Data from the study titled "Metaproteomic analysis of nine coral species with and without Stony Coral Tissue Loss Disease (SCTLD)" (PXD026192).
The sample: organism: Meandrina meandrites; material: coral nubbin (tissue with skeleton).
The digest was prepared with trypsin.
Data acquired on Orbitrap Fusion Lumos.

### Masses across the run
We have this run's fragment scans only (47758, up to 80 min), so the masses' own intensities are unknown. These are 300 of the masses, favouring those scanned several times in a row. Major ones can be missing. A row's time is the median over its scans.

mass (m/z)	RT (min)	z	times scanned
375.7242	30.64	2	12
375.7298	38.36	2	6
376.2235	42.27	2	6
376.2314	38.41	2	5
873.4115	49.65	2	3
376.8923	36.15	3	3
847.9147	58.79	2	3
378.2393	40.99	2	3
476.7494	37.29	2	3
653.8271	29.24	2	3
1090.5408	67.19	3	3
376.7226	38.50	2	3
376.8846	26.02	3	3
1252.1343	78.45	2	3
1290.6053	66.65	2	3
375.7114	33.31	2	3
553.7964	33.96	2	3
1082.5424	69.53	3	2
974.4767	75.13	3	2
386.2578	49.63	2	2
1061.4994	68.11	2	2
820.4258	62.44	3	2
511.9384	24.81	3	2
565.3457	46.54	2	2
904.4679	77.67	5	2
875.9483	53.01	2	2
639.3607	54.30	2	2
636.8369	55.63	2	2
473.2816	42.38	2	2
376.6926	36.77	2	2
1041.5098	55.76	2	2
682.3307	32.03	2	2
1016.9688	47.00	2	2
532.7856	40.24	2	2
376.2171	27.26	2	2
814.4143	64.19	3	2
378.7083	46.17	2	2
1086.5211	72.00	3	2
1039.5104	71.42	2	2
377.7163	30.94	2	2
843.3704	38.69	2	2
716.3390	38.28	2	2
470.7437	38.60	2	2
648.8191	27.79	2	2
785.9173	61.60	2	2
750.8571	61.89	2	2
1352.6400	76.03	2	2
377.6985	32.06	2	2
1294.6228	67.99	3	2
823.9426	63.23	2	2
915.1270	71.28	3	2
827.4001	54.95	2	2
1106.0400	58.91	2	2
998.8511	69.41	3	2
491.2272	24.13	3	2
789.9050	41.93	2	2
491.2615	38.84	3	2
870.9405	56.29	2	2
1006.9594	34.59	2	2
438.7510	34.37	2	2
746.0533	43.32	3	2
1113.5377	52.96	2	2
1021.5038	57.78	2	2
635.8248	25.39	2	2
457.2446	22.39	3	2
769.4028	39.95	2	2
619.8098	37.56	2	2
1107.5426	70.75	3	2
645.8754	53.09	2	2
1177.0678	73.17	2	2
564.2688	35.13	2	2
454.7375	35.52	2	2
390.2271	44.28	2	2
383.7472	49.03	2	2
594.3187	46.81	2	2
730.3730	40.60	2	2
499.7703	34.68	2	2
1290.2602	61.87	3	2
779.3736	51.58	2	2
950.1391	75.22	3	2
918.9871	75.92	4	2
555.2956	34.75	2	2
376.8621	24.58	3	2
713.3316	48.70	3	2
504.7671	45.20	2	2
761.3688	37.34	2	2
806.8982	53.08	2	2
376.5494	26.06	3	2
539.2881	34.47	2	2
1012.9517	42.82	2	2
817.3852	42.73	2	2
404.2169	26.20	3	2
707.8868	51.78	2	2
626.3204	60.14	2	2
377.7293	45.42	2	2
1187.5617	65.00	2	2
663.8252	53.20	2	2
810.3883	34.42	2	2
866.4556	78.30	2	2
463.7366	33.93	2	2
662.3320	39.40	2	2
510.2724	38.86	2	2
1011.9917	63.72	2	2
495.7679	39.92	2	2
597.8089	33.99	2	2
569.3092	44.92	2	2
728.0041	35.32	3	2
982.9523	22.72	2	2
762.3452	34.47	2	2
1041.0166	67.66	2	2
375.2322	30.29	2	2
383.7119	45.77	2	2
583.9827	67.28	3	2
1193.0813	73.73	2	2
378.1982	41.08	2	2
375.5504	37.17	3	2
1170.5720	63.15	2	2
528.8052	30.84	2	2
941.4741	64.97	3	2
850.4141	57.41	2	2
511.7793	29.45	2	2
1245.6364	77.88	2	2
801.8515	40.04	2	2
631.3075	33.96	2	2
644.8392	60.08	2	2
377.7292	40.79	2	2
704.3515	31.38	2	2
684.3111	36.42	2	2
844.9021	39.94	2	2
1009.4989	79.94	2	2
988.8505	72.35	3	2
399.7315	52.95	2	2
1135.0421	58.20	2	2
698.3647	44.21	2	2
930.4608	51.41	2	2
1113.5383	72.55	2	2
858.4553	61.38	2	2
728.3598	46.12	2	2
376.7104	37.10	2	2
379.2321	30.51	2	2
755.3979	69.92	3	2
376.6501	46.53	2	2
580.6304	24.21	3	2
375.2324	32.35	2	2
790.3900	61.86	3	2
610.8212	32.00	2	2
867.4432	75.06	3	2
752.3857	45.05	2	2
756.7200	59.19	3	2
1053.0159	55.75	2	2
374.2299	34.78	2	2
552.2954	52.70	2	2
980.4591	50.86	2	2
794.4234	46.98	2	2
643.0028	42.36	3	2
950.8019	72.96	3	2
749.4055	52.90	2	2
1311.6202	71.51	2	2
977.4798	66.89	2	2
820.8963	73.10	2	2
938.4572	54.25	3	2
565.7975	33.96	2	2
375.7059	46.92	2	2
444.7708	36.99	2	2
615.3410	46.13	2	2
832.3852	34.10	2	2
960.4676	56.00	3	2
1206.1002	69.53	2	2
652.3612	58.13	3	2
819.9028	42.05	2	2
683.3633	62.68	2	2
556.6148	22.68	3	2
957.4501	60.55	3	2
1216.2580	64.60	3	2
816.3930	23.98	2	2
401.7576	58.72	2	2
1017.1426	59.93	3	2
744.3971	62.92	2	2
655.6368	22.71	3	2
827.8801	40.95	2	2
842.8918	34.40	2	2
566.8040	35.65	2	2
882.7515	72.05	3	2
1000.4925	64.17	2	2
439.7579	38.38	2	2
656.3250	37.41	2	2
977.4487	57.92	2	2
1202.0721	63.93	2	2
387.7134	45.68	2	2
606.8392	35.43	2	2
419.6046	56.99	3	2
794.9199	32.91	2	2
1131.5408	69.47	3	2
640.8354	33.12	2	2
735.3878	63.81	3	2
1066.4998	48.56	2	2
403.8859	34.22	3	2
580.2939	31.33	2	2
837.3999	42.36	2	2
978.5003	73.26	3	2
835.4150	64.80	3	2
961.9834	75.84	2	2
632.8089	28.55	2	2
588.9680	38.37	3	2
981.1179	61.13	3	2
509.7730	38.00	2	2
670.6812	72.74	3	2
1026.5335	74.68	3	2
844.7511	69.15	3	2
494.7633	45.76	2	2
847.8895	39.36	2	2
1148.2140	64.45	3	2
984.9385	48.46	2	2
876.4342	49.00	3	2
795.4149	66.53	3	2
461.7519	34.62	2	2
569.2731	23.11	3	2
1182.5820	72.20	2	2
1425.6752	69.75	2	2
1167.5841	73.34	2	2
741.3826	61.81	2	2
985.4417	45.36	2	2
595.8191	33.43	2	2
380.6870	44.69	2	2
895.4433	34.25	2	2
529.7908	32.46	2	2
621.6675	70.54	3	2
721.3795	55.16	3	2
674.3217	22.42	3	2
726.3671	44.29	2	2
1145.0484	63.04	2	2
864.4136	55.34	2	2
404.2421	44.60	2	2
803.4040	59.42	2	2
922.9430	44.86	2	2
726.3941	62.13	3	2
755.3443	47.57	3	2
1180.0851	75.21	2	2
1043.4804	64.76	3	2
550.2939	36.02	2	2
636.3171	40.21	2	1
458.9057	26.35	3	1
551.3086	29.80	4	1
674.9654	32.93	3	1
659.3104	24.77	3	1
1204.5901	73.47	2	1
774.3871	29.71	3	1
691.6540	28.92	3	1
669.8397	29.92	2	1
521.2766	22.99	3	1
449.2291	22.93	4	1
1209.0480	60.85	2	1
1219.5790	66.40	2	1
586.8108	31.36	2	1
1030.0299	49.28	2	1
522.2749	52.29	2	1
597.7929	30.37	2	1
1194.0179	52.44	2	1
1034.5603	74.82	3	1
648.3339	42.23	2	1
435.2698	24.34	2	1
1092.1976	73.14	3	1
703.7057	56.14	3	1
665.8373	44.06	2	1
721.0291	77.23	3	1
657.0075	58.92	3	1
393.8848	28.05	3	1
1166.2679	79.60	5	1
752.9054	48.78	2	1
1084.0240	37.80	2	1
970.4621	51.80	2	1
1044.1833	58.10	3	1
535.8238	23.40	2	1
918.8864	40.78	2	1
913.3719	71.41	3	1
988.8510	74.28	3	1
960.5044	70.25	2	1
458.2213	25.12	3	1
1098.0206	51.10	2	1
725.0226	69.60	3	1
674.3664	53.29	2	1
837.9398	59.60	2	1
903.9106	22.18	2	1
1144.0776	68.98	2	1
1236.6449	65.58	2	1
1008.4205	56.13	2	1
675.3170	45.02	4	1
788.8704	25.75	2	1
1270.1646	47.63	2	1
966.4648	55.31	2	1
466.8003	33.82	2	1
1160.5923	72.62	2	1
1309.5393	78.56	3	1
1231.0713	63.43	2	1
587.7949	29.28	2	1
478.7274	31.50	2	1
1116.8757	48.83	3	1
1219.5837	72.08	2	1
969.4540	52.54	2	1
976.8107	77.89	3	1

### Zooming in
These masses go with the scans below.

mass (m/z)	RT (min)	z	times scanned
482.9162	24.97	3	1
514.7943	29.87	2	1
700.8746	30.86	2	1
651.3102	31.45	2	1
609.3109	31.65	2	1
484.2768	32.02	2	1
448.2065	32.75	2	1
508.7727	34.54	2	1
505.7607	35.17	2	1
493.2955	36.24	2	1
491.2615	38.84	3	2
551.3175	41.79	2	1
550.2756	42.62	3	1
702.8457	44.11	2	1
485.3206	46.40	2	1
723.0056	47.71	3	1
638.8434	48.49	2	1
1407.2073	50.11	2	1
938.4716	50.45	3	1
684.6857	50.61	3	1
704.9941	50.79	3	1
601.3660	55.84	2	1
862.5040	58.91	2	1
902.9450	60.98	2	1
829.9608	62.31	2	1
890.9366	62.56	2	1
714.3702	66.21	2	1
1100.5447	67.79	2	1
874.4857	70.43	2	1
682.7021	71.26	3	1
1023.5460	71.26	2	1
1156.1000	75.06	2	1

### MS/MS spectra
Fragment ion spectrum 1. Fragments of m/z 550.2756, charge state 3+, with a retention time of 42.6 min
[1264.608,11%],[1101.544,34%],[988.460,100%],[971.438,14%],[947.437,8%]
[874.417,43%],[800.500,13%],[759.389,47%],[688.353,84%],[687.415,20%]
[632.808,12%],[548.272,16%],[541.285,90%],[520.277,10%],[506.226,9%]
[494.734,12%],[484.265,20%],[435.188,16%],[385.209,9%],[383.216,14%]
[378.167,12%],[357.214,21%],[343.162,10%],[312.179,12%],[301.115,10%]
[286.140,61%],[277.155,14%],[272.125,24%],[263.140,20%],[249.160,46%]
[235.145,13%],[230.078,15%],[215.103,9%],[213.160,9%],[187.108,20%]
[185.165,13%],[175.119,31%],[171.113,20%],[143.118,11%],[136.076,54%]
Explained peaks: -
Possible sequences: none found

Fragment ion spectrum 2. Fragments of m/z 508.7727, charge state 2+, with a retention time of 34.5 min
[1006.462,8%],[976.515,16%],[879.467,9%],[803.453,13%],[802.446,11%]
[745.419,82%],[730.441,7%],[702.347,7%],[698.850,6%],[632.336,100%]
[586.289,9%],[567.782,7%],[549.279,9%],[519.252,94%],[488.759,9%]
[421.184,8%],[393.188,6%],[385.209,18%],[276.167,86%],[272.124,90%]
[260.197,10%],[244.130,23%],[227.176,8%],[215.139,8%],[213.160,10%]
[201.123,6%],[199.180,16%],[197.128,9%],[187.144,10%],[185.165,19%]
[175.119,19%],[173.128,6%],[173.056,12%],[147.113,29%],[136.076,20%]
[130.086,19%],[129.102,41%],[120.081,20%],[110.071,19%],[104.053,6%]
Explained peaks:
175.119,y1 +R
276.167,y2 +T
519.252,y5 +GAD
632.336,y6 +L
745.419,y7 +L
173.056,b2 +DG
272.124,b3 +V
385.209,b4 +L
244.130,a3
185.165,int. VL-CO
199.180,int. LL-CO
213.160,int. VL
227.176,int. LL
Possible sequences: {"DGVLLGADTR": "98%"}

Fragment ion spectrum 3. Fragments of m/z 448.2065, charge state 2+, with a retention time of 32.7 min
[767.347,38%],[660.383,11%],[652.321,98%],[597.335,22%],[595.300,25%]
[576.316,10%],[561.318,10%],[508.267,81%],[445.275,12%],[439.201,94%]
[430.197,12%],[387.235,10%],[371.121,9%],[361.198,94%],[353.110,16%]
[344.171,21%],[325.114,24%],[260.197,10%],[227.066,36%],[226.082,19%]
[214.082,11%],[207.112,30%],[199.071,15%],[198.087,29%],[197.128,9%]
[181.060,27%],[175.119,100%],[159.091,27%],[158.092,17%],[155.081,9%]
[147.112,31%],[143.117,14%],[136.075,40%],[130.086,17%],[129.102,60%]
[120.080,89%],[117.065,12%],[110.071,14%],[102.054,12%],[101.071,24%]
Explained peaks:
175.119,y1 +R
361.198,y2 +W
508.267,y3 +F
595.300,y4 +S
652.321,y5 +G
767.347,y6 +D
158.092,y1-NH3
344.171,y2-NH3
226.082,b2-H2O
227.066,b2-NH3
371.121,b4-NH3
101.071,a1
439.201,precursor-H2O(2+)
120.080,F immonium
159.091,W immonium
Possible sequences: {"QDGSFWR": "99%"}

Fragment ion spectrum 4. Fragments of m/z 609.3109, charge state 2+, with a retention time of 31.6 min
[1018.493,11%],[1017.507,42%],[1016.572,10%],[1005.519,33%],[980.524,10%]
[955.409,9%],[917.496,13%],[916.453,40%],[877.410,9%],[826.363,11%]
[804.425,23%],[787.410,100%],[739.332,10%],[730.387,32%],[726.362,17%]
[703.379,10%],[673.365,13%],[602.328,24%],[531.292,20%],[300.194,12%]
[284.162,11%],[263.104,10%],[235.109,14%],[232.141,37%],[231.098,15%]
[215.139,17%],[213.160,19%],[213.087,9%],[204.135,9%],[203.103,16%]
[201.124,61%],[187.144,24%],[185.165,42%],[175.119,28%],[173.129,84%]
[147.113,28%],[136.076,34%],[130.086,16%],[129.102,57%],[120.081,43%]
Explained peaks:
175.119,y1 +R
232.141,y2 +G
531.292,y5 +AID
602.328,y6 +A
673.365,y7 +A
730.387,y8 +G
787.410,y9 +G
916.453,y10 +E
1017.507,y11 +T
201.124,b2 +SL
284.162,b3-H2O
173.129,a2
187.144,int. LT-CO
203.103,int. TE-CO
213.087,int. TE-H2O
215.139,int. LT
231.098,int. TE
Possible sequences: {"SLTEGGAAAIDGR": "99%"}

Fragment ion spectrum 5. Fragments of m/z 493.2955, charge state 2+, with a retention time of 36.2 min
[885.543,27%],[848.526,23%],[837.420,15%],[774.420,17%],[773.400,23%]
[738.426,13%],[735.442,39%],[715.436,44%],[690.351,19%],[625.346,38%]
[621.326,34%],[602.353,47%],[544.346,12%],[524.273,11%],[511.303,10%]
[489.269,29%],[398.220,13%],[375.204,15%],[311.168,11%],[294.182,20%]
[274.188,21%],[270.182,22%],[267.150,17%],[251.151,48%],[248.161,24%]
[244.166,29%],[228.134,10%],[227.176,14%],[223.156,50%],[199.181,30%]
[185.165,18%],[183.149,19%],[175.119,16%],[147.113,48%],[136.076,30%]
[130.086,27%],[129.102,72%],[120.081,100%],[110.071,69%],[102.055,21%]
Explained peaks:
147.113,y1 +K
248.161,y2 +T
735.442,y6
848.526,y7 +L
251.151,b2 +HL
398.220,b3 +F
511.303,b4 +L
625.346,b5 +N
738.426,b6 +L
129.102,y1-H2O
130.086,y1-NH3
223.156,a2
228.134,int. LN
375.204,int. FLN
110.071,H immonium
120.081,F immonium
Possible sequences: {"HLFLNLTK": "99%"}

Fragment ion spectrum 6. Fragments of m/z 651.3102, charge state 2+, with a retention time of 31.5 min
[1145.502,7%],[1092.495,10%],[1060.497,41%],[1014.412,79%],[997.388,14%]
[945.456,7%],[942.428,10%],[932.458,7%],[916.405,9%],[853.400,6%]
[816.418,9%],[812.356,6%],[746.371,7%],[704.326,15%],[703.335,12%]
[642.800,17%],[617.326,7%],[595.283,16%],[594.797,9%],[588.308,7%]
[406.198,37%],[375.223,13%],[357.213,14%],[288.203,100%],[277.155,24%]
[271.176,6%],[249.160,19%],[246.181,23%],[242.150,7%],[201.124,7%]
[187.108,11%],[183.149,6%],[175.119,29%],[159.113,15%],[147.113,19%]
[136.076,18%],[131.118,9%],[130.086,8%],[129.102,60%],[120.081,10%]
Explained peaks:
175.119,y1 +R
288.203,y2 +L
853.400,y7
1145.502,y9 +YE
812.356,b6
1014.412,b8 +SD
271.176,y2-NH3
997.388,b8-NH3
642.800,precursor-NH3(2+)
120.081,F immonium
136.076,Y immonium
Possible sequences: {"RYEFSESDLR": "99%"}

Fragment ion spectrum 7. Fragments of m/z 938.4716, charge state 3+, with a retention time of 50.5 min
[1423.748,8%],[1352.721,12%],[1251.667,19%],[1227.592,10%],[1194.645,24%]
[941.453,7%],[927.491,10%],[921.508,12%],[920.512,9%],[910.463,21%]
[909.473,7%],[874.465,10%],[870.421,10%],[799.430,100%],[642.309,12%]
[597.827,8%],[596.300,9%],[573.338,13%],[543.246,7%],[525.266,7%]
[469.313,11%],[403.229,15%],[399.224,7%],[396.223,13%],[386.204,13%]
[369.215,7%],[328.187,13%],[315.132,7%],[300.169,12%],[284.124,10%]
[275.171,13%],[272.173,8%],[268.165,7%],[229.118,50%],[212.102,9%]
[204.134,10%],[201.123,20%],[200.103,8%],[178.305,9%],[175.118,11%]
Explained peaks: -
Possible sequences: no peptide assigned

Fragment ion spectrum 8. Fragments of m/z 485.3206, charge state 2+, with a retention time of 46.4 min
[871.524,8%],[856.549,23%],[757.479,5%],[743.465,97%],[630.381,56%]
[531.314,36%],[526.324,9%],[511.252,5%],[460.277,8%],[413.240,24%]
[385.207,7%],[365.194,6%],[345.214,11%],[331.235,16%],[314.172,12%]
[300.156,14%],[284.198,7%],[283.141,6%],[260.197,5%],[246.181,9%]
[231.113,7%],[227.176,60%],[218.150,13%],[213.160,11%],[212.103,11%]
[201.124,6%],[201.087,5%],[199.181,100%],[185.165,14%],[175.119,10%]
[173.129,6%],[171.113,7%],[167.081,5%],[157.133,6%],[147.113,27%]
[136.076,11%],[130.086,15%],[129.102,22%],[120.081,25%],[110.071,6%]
Explained peaks:
147.113,y1 +K
218.150,y2 +A
331.235,y3 +L
460.277,y4 +E
531.314,y5 +A
630.381,y6 +V
743.465,y7 +I
856.549,y8 +L
227.176,b2 +IL
129.102,y1-H2O
130.086,y1-NH3
201.124,y2-NH3
199.181,a2
171.113,int. VA
185.165,int. IV-CO
201.087,int. AE
213.160,int. IV
284.198,int. IVA
300.156,int. VAE
314.172,int. AEL
385.207,int. AELA
413.240,int. IVAE
Possible sequences: {"ILIVAELAK": "99%"}

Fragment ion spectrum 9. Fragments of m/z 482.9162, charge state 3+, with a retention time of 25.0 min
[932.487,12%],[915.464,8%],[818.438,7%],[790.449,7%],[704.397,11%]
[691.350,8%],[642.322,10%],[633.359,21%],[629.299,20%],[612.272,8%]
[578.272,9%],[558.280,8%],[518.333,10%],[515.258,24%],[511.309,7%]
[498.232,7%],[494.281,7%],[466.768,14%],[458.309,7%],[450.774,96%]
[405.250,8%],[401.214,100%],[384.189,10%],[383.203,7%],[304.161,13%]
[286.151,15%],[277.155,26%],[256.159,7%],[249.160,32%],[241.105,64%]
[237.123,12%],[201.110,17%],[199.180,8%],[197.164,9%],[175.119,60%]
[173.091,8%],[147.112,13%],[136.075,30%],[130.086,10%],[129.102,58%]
Explained peaks:
175.119,y1 +R
304.161,y2 +E
401.214,y3 +P
201.110,y3(2+)
515.258,y4 +N
629.299,y5 +N
405.250,b3 +KIY
518.333,b4 +I
633.359,b5 +D
704.397,b6 +A
818.438,b7 +N
932.487,b8 +N
286.151,y2-H2O
383.203,y3-H2O
384.189,y3-NH3
498.232,y4-NH3
612.272,y5-NH3
915.464,b8-NH3
790.449,a7
249.160,int. IY-CO
277.155,int. IY
136.075,Y immonium
Possible sequences: {"KIYIDANNNPER": "99%"}

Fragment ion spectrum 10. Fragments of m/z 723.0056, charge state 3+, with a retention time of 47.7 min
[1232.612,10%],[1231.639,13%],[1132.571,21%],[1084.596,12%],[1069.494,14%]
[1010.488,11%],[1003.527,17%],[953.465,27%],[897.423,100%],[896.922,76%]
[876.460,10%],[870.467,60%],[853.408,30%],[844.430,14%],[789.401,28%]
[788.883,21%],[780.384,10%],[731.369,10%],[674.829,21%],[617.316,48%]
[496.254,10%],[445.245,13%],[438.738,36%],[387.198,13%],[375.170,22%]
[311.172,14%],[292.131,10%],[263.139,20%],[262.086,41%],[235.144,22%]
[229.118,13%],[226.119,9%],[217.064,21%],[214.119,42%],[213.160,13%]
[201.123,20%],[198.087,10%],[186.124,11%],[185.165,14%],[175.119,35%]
Explained peaks:
175.119,y1 +R
387.198,y3 +PD
438.738,y7(2+)
496.254,y8(2+) +D
617.316,y10(2+) +LE
674.829,y11(2+) +D
788.883,y13(2+) +EV
853.408,y14(2+) +E
896.922,y15(2+) +S
953.465,y16(2+) +L
1010.488,y17(2+) +N
262.086,b2 +M[+15.9949]N
375.170,b3 +L
198.087,b2-CH4SO
311.172,b3-CH4SO
201.123,int. LS
229.118,int. EV
235.144,int. YV-CO
263.139,int. YV
897.423,y15(2+) M+1
Possible sequences: {"M[+15.9949]NLSEEVDLEDYVARPDR": "99%"}

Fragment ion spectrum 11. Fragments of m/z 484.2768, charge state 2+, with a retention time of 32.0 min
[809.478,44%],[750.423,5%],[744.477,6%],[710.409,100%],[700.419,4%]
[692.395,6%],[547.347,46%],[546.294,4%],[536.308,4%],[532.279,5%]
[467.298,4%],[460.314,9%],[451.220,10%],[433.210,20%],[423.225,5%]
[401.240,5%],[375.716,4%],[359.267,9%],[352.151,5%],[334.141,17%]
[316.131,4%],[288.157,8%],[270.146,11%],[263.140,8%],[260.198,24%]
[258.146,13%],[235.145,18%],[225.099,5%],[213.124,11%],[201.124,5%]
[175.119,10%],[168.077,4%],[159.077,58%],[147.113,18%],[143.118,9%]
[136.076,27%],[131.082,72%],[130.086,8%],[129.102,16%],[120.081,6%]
Explained peaks:
147.113,y1 +K
260.198,y2 +L
359.267,y3 +V
460.314,y4 +T
547.347,y5 +S
710.409,y6 +Y
809.478,y7 +V
159.077,b2 +SA
258.146,b3 +V
129.102,y1-H2O
130.086,y1-NH3
692.395,y6-H2O
131.082,a2
201.124,int. TV
235.145,int. VY-CO
263.140,int. VY
270.146,int. STV-H2O
288.157,int. STV
334.141,int. YST-H2O
352.151,int. YST
401.240,int. STVL
451.220,int. VYST
136.076,Y immonium
Possible sequences: {"SAVYSTVLK": "99%"}

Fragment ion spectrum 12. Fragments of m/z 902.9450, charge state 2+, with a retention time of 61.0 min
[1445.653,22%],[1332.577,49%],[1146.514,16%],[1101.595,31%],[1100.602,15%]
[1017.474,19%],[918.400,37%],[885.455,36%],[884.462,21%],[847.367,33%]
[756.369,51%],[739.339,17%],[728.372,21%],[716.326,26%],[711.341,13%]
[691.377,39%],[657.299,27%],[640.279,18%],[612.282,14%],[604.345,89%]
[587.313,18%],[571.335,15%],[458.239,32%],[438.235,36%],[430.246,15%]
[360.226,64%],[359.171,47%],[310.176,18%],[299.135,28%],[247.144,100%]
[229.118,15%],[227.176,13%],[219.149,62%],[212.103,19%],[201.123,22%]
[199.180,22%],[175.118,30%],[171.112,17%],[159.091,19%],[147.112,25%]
Explained peaks:
147.112,y1 +K
310.176,y2 +Y
438.235,y4 +GA
716.326,y6 +YD
847.367,y7 +M
918.400,y8 +A
1017.474,y9 +V
1146.514,y10 +E
1332.577,y12 +GE
1445.653,y13 +L
247.144,b2 +VF
360.226,b3 +L
219.149,a2
171.112,int. LG
199.180,int. LL-CO
201.123,int. EV-CO
227.176,int. LL
229.118,int. EV
Possible sequences: {"VFLLGEEVAMYDGAYK": "99%"}

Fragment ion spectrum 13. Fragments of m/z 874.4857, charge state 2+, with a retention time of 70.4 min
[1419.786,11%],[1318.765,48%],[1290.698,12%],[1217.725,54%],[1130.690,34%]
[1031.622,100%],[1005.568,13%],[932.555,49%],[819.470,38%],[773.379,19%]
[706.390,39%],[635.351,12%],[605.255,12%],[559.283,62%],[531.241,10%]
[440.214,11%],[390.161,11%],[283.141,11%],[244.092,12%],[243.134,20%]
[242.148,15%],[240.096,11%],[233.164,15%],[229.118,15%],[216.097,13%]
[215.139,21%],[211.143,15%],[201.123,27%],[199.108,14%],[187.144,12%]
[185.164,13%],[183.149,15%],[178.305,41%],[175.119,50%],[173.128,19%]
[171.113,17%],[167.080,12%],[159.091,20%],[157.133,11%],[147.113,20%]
Explained peaks:
175.119,y1 +R
635.351,y5
706.390,y6 +A
819.470,y7 +L
932.555,y8 +I
1031.622,y9 +V
1130.690,y10 +V
1217.725,y11 +S
1318.765,y12 +T
531.241,b6
Possible sequences: {"VGDGTTSVVILAAEFLR": "99%"}

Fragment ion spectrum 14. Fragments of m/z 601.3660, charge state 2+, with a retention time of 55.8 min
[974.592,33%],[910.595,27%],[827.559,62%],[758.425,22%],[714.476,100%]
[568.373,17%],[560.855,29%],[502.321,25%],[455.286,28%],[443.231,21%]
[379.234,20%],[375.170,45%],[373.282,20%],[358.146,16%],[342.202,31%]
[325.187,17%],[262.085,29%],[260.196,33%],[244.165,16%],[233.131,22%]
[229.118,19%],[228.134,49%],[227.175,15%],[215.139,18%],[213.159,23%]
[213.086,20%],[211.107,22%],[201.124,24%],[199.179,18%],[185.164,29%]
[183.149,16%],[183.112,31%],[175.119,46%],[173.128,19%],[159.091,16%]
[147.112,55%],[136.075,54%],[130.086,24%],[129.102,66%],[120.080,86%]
Explained peaks:
147.112,y1 +K
260.196,y2 +L
373.282,y3 +I
502.321,y4 +E
714.476,y6 +LV
827.559,y7 +I
974.592,y8 +M[+15.9949]
228.134,b2 +LN
375.170,b3 +M[+15.9949]
129.102,y1-H2O
130.086,y1-NH3
910.595,y8-CH4SO
211.107,b2-NH3
358.146,b3-NH3
342.202,int. LVE
455.286,int. ILVE
Possible sequences: {"LNM[+15.9949]ILVEILK": "99%"}

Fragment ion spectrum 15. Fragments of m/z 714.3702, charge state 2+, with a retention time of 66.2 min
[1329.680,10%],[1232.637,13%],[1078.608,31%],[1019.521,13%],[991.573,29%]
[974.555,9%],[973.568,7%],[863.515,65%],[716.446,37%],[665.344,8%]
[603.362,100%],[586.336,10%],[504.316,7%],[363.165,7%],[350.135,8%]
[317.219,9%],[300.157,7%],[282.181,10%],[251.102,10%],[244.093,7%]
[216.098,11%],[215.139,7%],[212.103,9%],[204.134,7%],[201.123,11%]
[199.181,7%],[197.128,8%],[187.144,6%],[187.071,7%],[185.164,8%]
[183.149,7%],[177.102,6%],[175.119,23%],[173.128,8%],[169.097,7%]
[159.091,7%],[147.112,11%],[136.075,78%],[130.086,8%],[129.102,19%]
Explained peaks:
175.119,y1 +R
603.362,y5
716.446,y6 +I
863.515,y7 +F
991.573,y8 +Q
1078.608,y9 +S
187.071,b2 +AD
350.135,b3 +Y
586.336,y5-NH3
974.555,y8-NH3
169.097,int. PA
216.098,int. SQ
251.102,int. YS
282.181,int. IPA
363.165,int. SQF
136.075,Y immonium
Possible sequences: {"ADYSQFIPALFR": "99%"}

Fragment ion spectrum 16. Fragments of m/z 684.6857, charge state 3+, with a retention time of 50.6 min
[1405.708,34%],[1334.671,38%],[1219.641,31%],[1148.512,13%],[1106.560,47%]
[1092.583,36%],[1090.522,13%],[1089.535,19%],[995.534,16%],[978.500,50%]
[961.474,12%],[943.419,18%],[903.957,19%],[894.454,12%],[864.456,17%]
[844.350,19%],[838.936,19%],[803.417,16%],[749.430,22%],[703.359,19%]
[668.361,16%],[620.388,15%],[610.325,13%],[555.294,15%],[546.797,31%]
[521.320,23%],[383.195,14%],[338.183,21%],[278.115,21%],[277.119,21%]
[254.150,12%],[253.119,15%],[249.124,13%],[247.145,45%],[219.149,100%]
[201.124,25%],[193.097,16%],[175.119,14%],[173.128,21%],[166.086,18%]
Explained peaks:
521.320,y4
620.388,y5 +V
749.430,y6 +E
864.456,y7 +D
978.500,y8 +N
1106.560,y9 +Q
1219.641,y10 +L
610.325,y10(2+)
1334.671,y11 +D
1405.708,y12 +A
703.359,y12(2+)
803.417,y14(2+) +SL
838.936,y15(2+) +A
247.145,b2 +VF
961.474,y8-NH3
1089.535,y9-NH3
894.454,y16-H2O(2+)
219.149,a2
173.128,int. SL-CO
201.124,int. SL
249.124,int. FE-CO
277.119,int. FE
Possible sequences: {"VFEASLADLQNDEVAFRK": "99%"}

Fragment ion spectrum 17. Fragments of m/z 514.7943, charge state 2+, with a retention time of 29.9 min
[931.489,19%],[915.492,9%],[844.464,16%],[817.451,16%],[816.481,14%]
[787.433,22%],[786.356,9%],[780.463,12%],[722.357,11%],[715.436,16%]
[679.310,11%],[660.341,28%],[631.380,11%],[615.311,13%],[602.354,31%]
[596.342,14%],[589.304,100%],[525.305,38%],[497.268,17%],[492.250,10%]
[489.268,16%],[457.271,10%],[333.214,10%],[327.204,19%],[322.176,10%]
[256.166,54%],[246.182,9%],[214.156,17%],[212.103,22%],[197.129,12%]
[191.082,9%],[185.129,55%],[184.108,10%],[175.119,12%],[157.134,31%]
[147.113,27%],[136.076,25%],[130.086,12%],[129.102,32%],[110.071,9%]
Explained peaks:
147.113,y1 +K
492.250,y4 +PTM[+15.9949]
589.304,y5 +P
660.341,y6 +A
844.464,y8 +AL
915.492,y9 +A
185.129,b2 +IA
256.166,b3 +A
129.102,y1-H2O
130.086,y1-NH3
525.305,y5-CH4SO
596.342,y6-CH4SO
780.463,y8-CH4SO
157.134,a2
327.204,int. AALA
Possible sequences: {"IAALAPPTM[+15.9949]K": "98%"}

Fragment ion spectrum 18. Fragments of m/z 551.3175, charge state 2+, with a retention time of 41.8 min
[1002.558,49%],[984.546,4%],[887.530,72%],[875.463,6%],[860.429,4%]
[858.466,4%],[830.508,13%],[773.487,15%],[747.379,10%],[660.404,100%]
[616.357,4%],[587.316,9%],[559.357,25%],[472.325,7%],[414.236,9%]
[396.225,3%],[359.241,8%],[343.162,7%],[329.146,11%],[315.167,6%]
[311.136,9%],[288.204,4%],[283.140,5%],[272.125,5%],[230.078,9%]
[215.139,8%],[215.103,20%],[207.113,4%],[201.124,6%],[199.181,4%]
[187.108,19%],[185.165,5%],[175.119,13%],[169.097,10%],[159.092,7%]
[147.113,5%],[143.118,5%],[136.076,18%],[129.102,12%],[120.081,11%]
Explained peaks:
175.119,y1 +R
288.204,y2 +L
359.241,y3 +A
472.325,y4 +I
559.357,y5 +S
660.404,y6 +T
773.487,y7 +I
830.508,y8 +G
887.530,y9 +G
1002.558,y10 +D
215.103,b2 +VD
272.125,b3 +G
329.146,b4 +G
984.546,y10-H2O
311.136,b4-H2O
187.108,a2
201.124,int. SI
215.139,int. IT
230.078,int. DGG
343.162,int. DGGI
Possible sequences: {"VDGGITSIALR": "99%"}

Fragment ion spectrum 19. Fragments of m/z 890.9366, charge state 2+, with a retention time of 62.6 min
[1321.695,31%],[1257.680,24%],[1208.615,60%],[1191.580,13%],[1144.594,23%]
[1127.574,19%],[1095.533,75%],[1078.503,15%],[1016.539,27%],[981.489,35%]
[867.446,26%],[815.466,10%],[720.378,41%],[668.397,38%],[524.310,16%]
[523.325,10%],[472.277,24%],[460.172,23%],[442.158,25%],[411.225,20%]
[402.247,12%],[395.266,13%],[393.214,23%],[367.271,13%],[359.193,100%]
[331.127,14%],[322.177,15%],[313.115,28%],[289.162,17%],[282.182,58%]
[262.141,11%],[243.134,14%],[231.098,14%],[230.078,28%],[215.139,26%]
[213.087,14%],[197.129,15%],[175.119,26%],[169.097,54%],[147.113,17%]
Explained peaks:
175.119,y1 +R
289.162,y2 +N
402.247,y3 +I
720.378,y6 +GNF
867.446,y7 +F
981.489,y8 +N
1095.533,y9 +N
1208.615,y10 +L
1321.695,y11 +L
230.078,b2 +NN[+0.9840]
331.127,b3 +T
460.172,b4 +E
1078.503,y9-NH3
1191.580,y10-NH3
313.115,b3-H2O
442.158,b4-H2O
213.087,int. TE-H2O
215.139,int. EL-CO
231.098,int. TE
243.134,int. EL
Possible sequences: {"NN[+0.9840]TELLNNFGNFINR": "55%", "N[+0.9840]NTELLNNFGNFINR": "45%"}
The fragments leave the site open.

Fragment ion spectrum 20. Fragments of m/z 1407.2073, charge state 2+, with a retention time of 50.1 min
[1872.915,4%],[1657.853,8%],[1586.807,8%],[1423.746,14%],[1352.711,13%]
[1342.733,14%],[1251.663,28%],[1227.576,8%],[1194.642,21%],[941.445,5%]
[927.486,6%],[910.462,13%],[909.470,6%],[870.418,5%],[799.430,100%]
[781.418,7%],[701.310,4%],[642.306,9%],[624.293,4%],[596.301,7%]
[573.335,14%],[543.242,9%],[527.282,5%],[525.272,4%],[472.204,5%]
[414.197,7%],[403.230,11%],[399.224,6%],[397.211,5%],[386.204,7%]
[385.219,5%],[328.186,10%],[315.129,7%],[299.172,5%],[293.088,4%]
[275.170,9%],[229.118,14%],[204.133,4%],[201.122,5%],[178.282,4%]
Explained peaks: -
Possible sequences: no reliable match

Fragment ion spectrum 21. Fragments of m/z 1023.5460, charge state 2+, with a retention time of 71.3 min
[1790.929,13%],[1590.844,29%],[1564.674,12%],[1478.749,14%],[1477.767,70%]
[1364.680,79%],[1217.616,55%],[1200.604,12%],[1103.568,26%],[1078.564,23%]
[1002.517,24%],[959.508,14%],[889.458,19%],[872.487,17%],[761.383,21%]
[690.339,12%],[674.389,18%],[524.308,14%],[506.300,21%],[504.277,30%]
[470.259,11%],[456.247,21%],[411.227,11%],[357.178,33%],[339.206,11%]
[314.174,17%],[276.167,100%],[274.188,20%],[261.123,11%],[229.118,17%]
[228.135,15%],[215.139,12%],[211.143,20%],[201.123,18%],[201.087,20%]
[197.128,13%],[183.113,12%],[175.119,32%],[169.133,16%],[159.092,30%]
Explained peaks:
175.119,y1 +R
276.167,y2 +T
504.277,y4 +ID
690.339,y6 +AD
761.383,y7 +A
1002.517,y9 +IQ
1103.568,y10 +T
1217.616,y11 +N
1364.680,y12 +F
1477.767,y13 +L
1590.844,y14 +L
1790.929,y16 +AE
456.247,b5
197.128,int. TI-H2O
201.087,int. AE
201.123,int. DI-CO
215.139,int. TI
228.135,int. GVA
229.118,int. DI
357.178,int. GVAE
Possible sequences: {"VGVAELLFNTIQAADIDTR": "99%"}

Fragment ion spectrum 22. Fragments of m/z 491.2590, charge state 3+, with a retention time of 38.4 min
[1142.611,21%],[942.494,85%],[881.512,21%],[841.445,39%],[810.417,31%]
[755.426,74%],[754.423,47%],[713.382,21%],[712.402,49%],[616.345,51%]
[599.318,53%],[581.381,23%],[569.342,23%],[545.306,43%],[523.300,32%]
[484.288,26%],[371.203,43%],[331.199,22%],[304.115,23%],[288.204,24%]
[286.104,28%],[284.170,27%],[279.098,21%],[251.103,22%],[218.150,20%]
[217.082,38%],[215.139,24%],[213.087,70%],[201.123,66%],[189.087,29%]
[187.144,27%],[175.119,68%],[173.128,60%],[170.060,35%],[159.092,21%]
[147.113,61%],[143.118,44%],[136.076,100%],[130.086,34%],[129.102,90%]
Explained peaks:
147.113,y1 +K
284.170,y2 +H
371.203,y3 +S
484.288,y4 +I
599.318,y5 +D
712.402,y6 +L
841.445,y7 +E
942.494,y8 +T
1142.611,y10 +SL
201.123,b2 +LS
129.102,y1-H2O
130.086,y1-NH3
173.128,a2
286.104,int. SES-H2O
304.115,int. SES
Possible sequences: {"LSESLTELDISHK": "99%"}

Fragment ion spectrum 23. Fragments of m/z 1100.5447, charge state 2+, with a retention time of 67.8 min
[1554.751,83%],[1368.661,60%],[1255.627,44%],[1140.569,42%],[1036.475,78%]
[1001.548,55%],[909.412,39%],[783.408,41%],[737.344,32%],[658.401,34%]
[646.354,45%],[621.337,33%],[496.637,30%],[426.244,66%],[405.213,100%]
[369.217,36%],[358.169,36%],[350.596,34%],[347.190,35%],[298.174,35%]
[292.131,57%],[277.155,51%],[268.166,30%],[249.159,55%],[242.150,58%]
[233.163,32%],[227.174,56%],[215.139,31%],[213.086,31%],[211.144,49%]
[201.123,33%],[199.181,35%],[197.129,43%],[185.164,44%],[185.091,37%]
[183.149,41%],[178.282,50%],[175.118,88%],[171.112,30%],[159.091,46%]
Explained peaks:
347.190,y3 +AQ[+0.9840]K
783.408,y6 +HWI
1140.569,y9 +DLE
1368.661,y11 +ID
277.155,b2 +LY
405.213,b3 +Q
646.354,b5 +LQ
1554.751,b13
249.159,a2
159.091,W immonium
Possible sequences: {"LYQLQGEIDDLEHWIAQ[+0.9840]K": "75%"}

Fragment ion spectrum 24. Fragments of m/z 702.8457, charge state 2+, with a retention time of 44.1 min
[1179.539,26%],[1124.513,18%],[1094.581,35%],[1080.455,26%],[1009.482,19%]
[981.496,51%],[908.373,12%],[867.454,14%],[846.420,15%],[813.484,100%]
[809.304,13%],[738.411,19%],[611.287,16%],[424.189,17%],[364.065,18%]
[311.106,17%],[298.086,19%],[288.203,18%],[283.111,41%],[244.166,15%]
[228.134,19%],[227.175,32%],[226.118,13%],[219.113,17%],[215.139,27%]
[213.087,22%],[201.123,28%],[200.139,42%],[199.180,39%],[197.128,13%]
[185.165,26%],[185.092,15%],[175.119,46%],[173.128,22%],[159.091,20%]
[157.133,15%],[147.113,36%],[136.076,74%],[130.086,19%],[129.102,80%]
Explained peaks:
175.119,y1 +R
288.203,y2 +L
738.411,y6
867.454,y7 +E
981.496,y8 +N
1094.581,y9 +L
311.106,b2 +M[+15.9949]Y
424.189,b3 +L
283.111,a2
136.076,Y immonium
Possible sequences: {"M[+15.9949]YLNETFTTLR": "99%"}

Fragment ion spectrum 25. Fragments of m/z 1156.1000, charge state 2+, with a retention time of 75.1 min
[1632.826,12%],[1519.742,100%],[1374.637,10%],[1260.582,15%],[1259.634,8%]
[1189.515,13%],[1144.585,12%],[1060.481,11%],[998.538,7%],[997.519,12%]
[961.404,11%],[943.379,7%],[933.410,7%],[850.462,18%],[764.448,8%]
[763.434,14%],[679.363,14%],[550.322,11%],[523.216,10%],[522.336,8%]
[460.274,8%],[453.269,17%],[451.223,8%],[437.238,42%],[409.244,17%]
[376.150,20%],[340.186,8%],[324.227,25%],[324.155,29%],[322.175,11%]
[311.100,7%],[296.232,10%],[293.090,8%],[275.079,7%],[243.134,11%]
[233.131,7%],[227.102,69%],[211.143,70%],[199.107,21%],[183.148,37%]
Explained peaks:
460.274,y4
763.434,y7 +GFV
850.462,y8 +S
997.519,y9 +F
1144.585,y10 +F
1259.634,y11 +D
1519.742,y13 +PY
1632.826,y14 +I
243.134,b2 +EL
340.186,b3 +P
679.363,b6 +EPL
322.175,b3-H2O
451.223,b4-H2O
324.155,int. PEP
324.227,int. PLI
376.150,int. PYD
437.238,int. LPEP
453.269,int. EPLI
523.216,int. PYDF
550.322,int. PEPLI
Possible sequences: {"ELPEPLIPYDFFSGFVEAIK": "99%"}

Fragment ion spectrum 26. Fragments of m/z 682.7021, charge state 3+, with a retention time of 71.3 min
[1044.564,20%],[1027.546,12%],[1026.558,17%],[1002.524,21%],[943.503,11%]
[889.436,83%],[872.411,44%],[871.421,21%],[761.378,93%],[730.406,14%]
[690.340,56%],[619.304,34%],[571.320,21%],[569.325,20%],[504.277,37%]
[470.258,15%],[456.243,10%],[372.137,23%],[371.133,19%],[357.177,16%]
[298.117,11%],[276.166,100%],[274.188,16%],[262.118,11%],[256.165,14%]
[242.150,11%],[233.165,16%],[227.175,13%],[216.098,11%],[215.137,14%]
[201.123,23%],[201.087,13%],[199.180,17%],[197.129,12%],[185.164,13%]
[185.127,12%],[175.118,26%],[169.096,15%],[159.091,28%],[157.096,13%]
The same neutral mass as scan 21, in a different charge state and at about the same time. The peaks in common include scan 21's b5, y1, y2, y4, y6, y7 and y9.
Explained peaks:
175.118,y1 +R
276.166,y2 +T
504.277,y4 +ID
619.304,y5 +D
690.340,y6 +A
761.378,y7 +A
889.436,y8 +Q
1002.524,y9 +I
157.096,b2 +VG
256.165,b3 +V
456.243,b5 +AE
569.325,b6 +L
1044.564,b10
871.421,y8-H2O
872.411,y8-NH3
1026.558,b10-H2O
1027.546,b10-NH3
197.129,int. TI-H2O
199.180,int. LL-CO
201.087,int. AE
215.137,int. TI
216.098,int. NT
227.175,int. LL
242.150,int. IQ
262.118,int. FN
357.177,int. GVAE
Possible sequences: {"VGVAELLFNTIQAADIDTR": "99%"}

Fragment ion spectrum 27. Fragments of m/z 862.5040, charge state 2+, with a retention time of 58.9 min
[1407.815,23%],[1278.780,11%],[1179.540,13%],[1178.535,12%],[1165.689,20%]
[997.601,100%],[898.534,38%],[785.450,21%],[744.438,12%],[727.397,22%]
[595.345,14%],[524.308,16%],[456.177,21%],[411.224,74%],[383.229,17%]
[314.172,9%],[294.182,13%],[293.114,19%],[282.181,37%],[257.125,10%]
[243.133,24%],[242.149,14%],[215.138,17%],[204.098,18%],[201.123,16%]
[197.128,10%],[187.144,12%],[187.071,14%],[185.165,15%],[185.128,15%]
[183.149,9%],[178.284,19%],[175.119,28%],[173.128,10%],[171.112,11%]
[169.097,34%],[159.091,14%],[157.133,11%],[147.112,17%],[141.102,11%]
Explained peaks:
204.098,y2 +AN
727.397,y7
785.450,b7
898.534,b8 +I
997.601,b9 +V
1165.689,b11 +PA
1278.780,b12 +L
1407.815,b13 +E
187.071,y2-NH3
282.181,int. PAL
314.172,int. ALE
411.224,int. PALE
524.308,int. PALEL
595.345,int. PALELA
Possible sequences: {"KISSIQQIVPALELAN": "90%"}

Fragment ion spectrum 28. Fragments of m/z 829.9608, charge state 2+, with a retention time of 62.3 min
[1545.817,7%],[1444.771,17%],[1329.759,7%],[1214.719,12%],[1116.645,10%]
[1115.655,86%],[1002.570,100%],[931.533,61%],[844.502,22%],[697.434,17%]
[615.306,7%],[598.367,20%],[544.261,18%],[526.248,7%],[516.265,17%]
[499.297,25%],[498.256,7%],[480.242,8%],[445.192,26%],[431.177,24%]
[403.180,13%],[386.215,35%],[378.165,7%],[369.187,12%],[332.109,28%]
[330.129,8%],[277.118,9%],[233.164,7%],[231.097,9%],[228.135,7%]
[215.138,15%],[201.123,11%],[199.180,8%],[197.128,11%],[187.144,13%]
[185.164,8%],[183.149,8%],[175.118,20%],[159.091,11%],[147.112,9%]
Explained peaks:
175.118,y1 +R
386.215,y3 +PN
499.297,y4 +L
598.367,y5 +V
697.434,y6 +V
844.502,y7 +F
931.533,y8 +S
1002.570,y9 +A
1115.655,y10 +I
1214.719,y11 +V
1329.759,y12 +D
1444.771,y13 +D
1545.817,y14 +T
215.138,b2 +IT
445.192,b4 +DD
544.261,b5 +V
369.187,y3-NH3
197.128,b2-H2O
526.248,b5-H2O
187.144,a2
516.265,a5
330.129,int. DDV
332.109,int. TDD
431.177,int. TDDV
Possible sequences: {"ITDDVIASFVVLPNR": "99%"}

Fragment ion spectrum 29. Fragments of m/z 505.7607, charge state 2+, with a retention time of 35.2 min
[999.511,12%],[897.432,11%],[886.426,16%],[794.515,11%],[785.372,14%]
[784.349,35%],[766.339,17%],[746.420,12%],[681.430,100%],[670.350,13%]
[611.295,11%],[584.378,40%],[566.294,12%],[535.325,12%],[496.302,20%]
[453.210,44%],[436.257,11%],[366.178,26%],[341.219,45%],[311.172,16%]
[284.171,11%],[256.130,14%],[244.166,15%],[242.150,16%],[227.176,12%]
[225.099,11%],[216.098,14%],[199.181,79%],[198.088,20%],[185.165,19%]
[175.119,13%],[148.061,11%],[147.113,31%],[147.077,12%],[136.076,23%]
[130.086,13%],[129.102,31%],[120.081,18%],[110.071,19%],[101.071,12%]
Explained peaks:
148.061,y1 +E
784.349,y7
897.432,y8 +I
227.176,b2 +II
766.339,y7-H2O
199.181,a2
366.178,int. DLH
453.210,int. DLHS
110.071,H immonium
Possible sequences: {"IIDLHSPSE": "30%", "LIDLHSPSE": "30%"}
These differ only by I and L, which have the same mass.

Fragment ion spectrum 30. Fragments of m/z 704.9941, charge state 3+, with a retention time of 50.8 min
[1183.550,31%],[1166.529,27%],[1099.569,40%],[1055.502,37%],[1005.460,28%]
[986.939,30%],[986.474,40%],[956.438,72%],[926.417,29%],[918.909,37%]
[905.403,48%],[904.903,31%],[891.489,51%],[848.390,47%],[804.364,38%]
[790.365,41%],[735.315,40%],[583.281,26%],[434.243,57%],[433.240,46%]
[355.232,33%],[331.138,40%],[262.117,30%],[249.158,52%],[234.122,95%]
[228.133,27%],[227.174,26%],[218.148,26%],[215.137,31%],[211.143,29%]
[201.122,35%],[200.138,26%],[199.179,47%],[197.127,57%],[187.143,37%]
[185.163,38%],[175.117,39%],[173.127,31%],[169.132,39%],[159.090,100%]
Explained peaks: -
Possible sequences: no confident match

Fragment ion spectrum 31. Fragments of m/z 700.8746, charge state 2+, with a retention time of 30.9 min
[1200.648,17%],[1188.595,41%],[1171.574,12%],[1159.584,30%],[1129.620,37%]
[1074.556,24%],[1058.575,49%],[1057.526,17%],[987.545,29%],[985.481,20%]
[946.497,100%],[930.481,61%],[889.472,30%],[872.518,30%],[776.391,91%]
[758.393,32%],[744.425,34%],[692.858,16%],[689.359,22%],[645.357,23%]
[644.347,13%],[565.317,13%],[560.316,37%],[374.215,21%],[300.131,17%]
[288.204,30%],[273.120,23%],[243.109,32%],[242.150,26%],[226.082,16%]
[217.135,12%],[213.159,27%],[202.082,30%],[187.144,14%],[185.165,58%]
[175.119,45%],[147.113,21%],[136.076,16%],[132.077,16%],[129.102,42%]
Explained peaks:
175.119,y1 +R
374.215,y3 +AQ
560.316,y5 +SV
689.359,y6 +E
776.391,y7 +S
889.472,y8 +L
946.497,y9 +G
1074.556,y10 +Q
1188.595,y11 +N
213.159,b2 +LV
1057.526,y10-NH3
1171.574,y11-NH3
185.165,a2
243.109,int. NQ
300.131,int. NQG
Possible sequences: {"LVNQGLSESVAQR": "99%"}

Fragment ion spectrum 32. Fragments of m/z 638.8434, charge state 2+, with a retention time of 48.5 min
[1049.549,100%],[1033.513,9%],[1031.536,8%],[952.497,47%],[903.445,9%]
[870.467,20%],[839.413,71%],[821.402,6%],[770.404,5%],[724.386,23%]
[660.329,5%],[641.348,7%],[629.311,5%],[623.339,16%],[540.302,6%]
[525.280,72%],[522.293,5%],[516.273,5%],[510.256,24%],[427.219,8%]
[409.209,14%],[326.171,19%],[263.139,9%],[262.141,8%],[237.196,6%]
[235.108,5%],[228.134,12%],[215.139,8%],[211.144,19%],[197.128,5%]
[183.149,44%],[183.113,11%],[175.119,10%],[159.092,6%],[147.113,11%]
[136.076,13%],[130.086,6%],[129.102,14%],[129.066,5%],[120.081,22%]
Explained peaks:
147.113,y1 +K
262.141,y2 +D
409.209,y3 +F
510.256,y4 +T
623.339,y5 +L
724.386,y6 +T
839.413,y7 +D
952.497,y8 +L
1049.549,y9 +P
525.280,y9(2+)
129.066,b2 +GA
228.134,b3 +V
129.102,y1-H2O
130.086,y1-NH3
821.402,y7-H2O
1031.536,y9-H2O
516.273,y9-H2O(2+)
183.149,int. PL-CO
197.128,int. VP
211.144,int. PL
215.139,int. TL
326.171,int. PLD
427.219,int. PLDT
540.302,int. PLDTL
641.348,int. PLDTLT
120.081,F immonium
Possible sequences: {"GAVPLDTLTFDK": "99%"}

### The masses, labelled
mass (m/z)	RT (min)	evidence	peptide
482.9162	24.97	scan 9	KIYIDANNNPER
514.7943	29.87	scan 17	IAALAPPTM[+15.9949]K
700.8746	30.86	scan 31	LVNQGLSESVAQR
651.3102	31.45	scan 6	RYEFSESDLR
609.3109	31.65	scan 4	SLTEGGAAAIDGR
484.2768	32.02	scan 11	SAVYSTVLK
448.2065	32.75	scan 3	QDGSFWR
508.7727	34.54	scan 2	DGVLLGADTR
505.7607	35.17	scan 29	IIDLHSPSE (only a guess)
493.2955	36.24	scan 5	HLFLNLTK
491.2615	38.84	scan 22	LSESLTELDISHK
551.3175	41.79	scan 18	VDGGITSIALR
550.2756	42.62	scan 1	unknown
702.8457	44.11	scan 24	M[+15.9949]YLNETFTTLR
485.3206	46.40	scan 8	ILIVAELAK
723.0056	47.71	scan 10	M[+15.9949]NLSEEVDLEDYVARPDR
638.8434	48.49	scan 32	GAVPLDTLTFDK
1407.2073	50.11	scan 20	unknown
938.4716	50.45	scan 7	unknown
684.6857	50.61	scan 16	VFEASLADLQNDEVAFRK
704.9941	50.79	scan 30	unknown
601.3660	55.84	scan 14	LNM[+15.9949]ILVEILK
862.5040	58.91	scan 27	KISSIQQIVPALELAN
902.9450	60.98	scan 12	VFLLGEEVAMYDGAYK
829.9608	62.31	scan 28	ITDDVIASFVVLPNR
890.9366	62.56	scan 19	NN[+0.9840]TELLNNFGNFINR (site uncertain)
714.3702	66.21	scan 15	ADYSQFIPALFR
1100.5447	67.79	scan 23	LYQLQGEIDDLEHWIAQ[+0.9840]K (uncertain)
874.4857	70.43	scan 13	VGDGTTSVVILAAEFLR
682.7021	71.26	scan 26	VGVAELLFNTIQAADIDTR
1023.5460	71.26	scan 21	VGVAELLFNTIQAADIDTR
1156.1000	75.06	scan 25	ELPEPLIPYDFFSGFVEAIK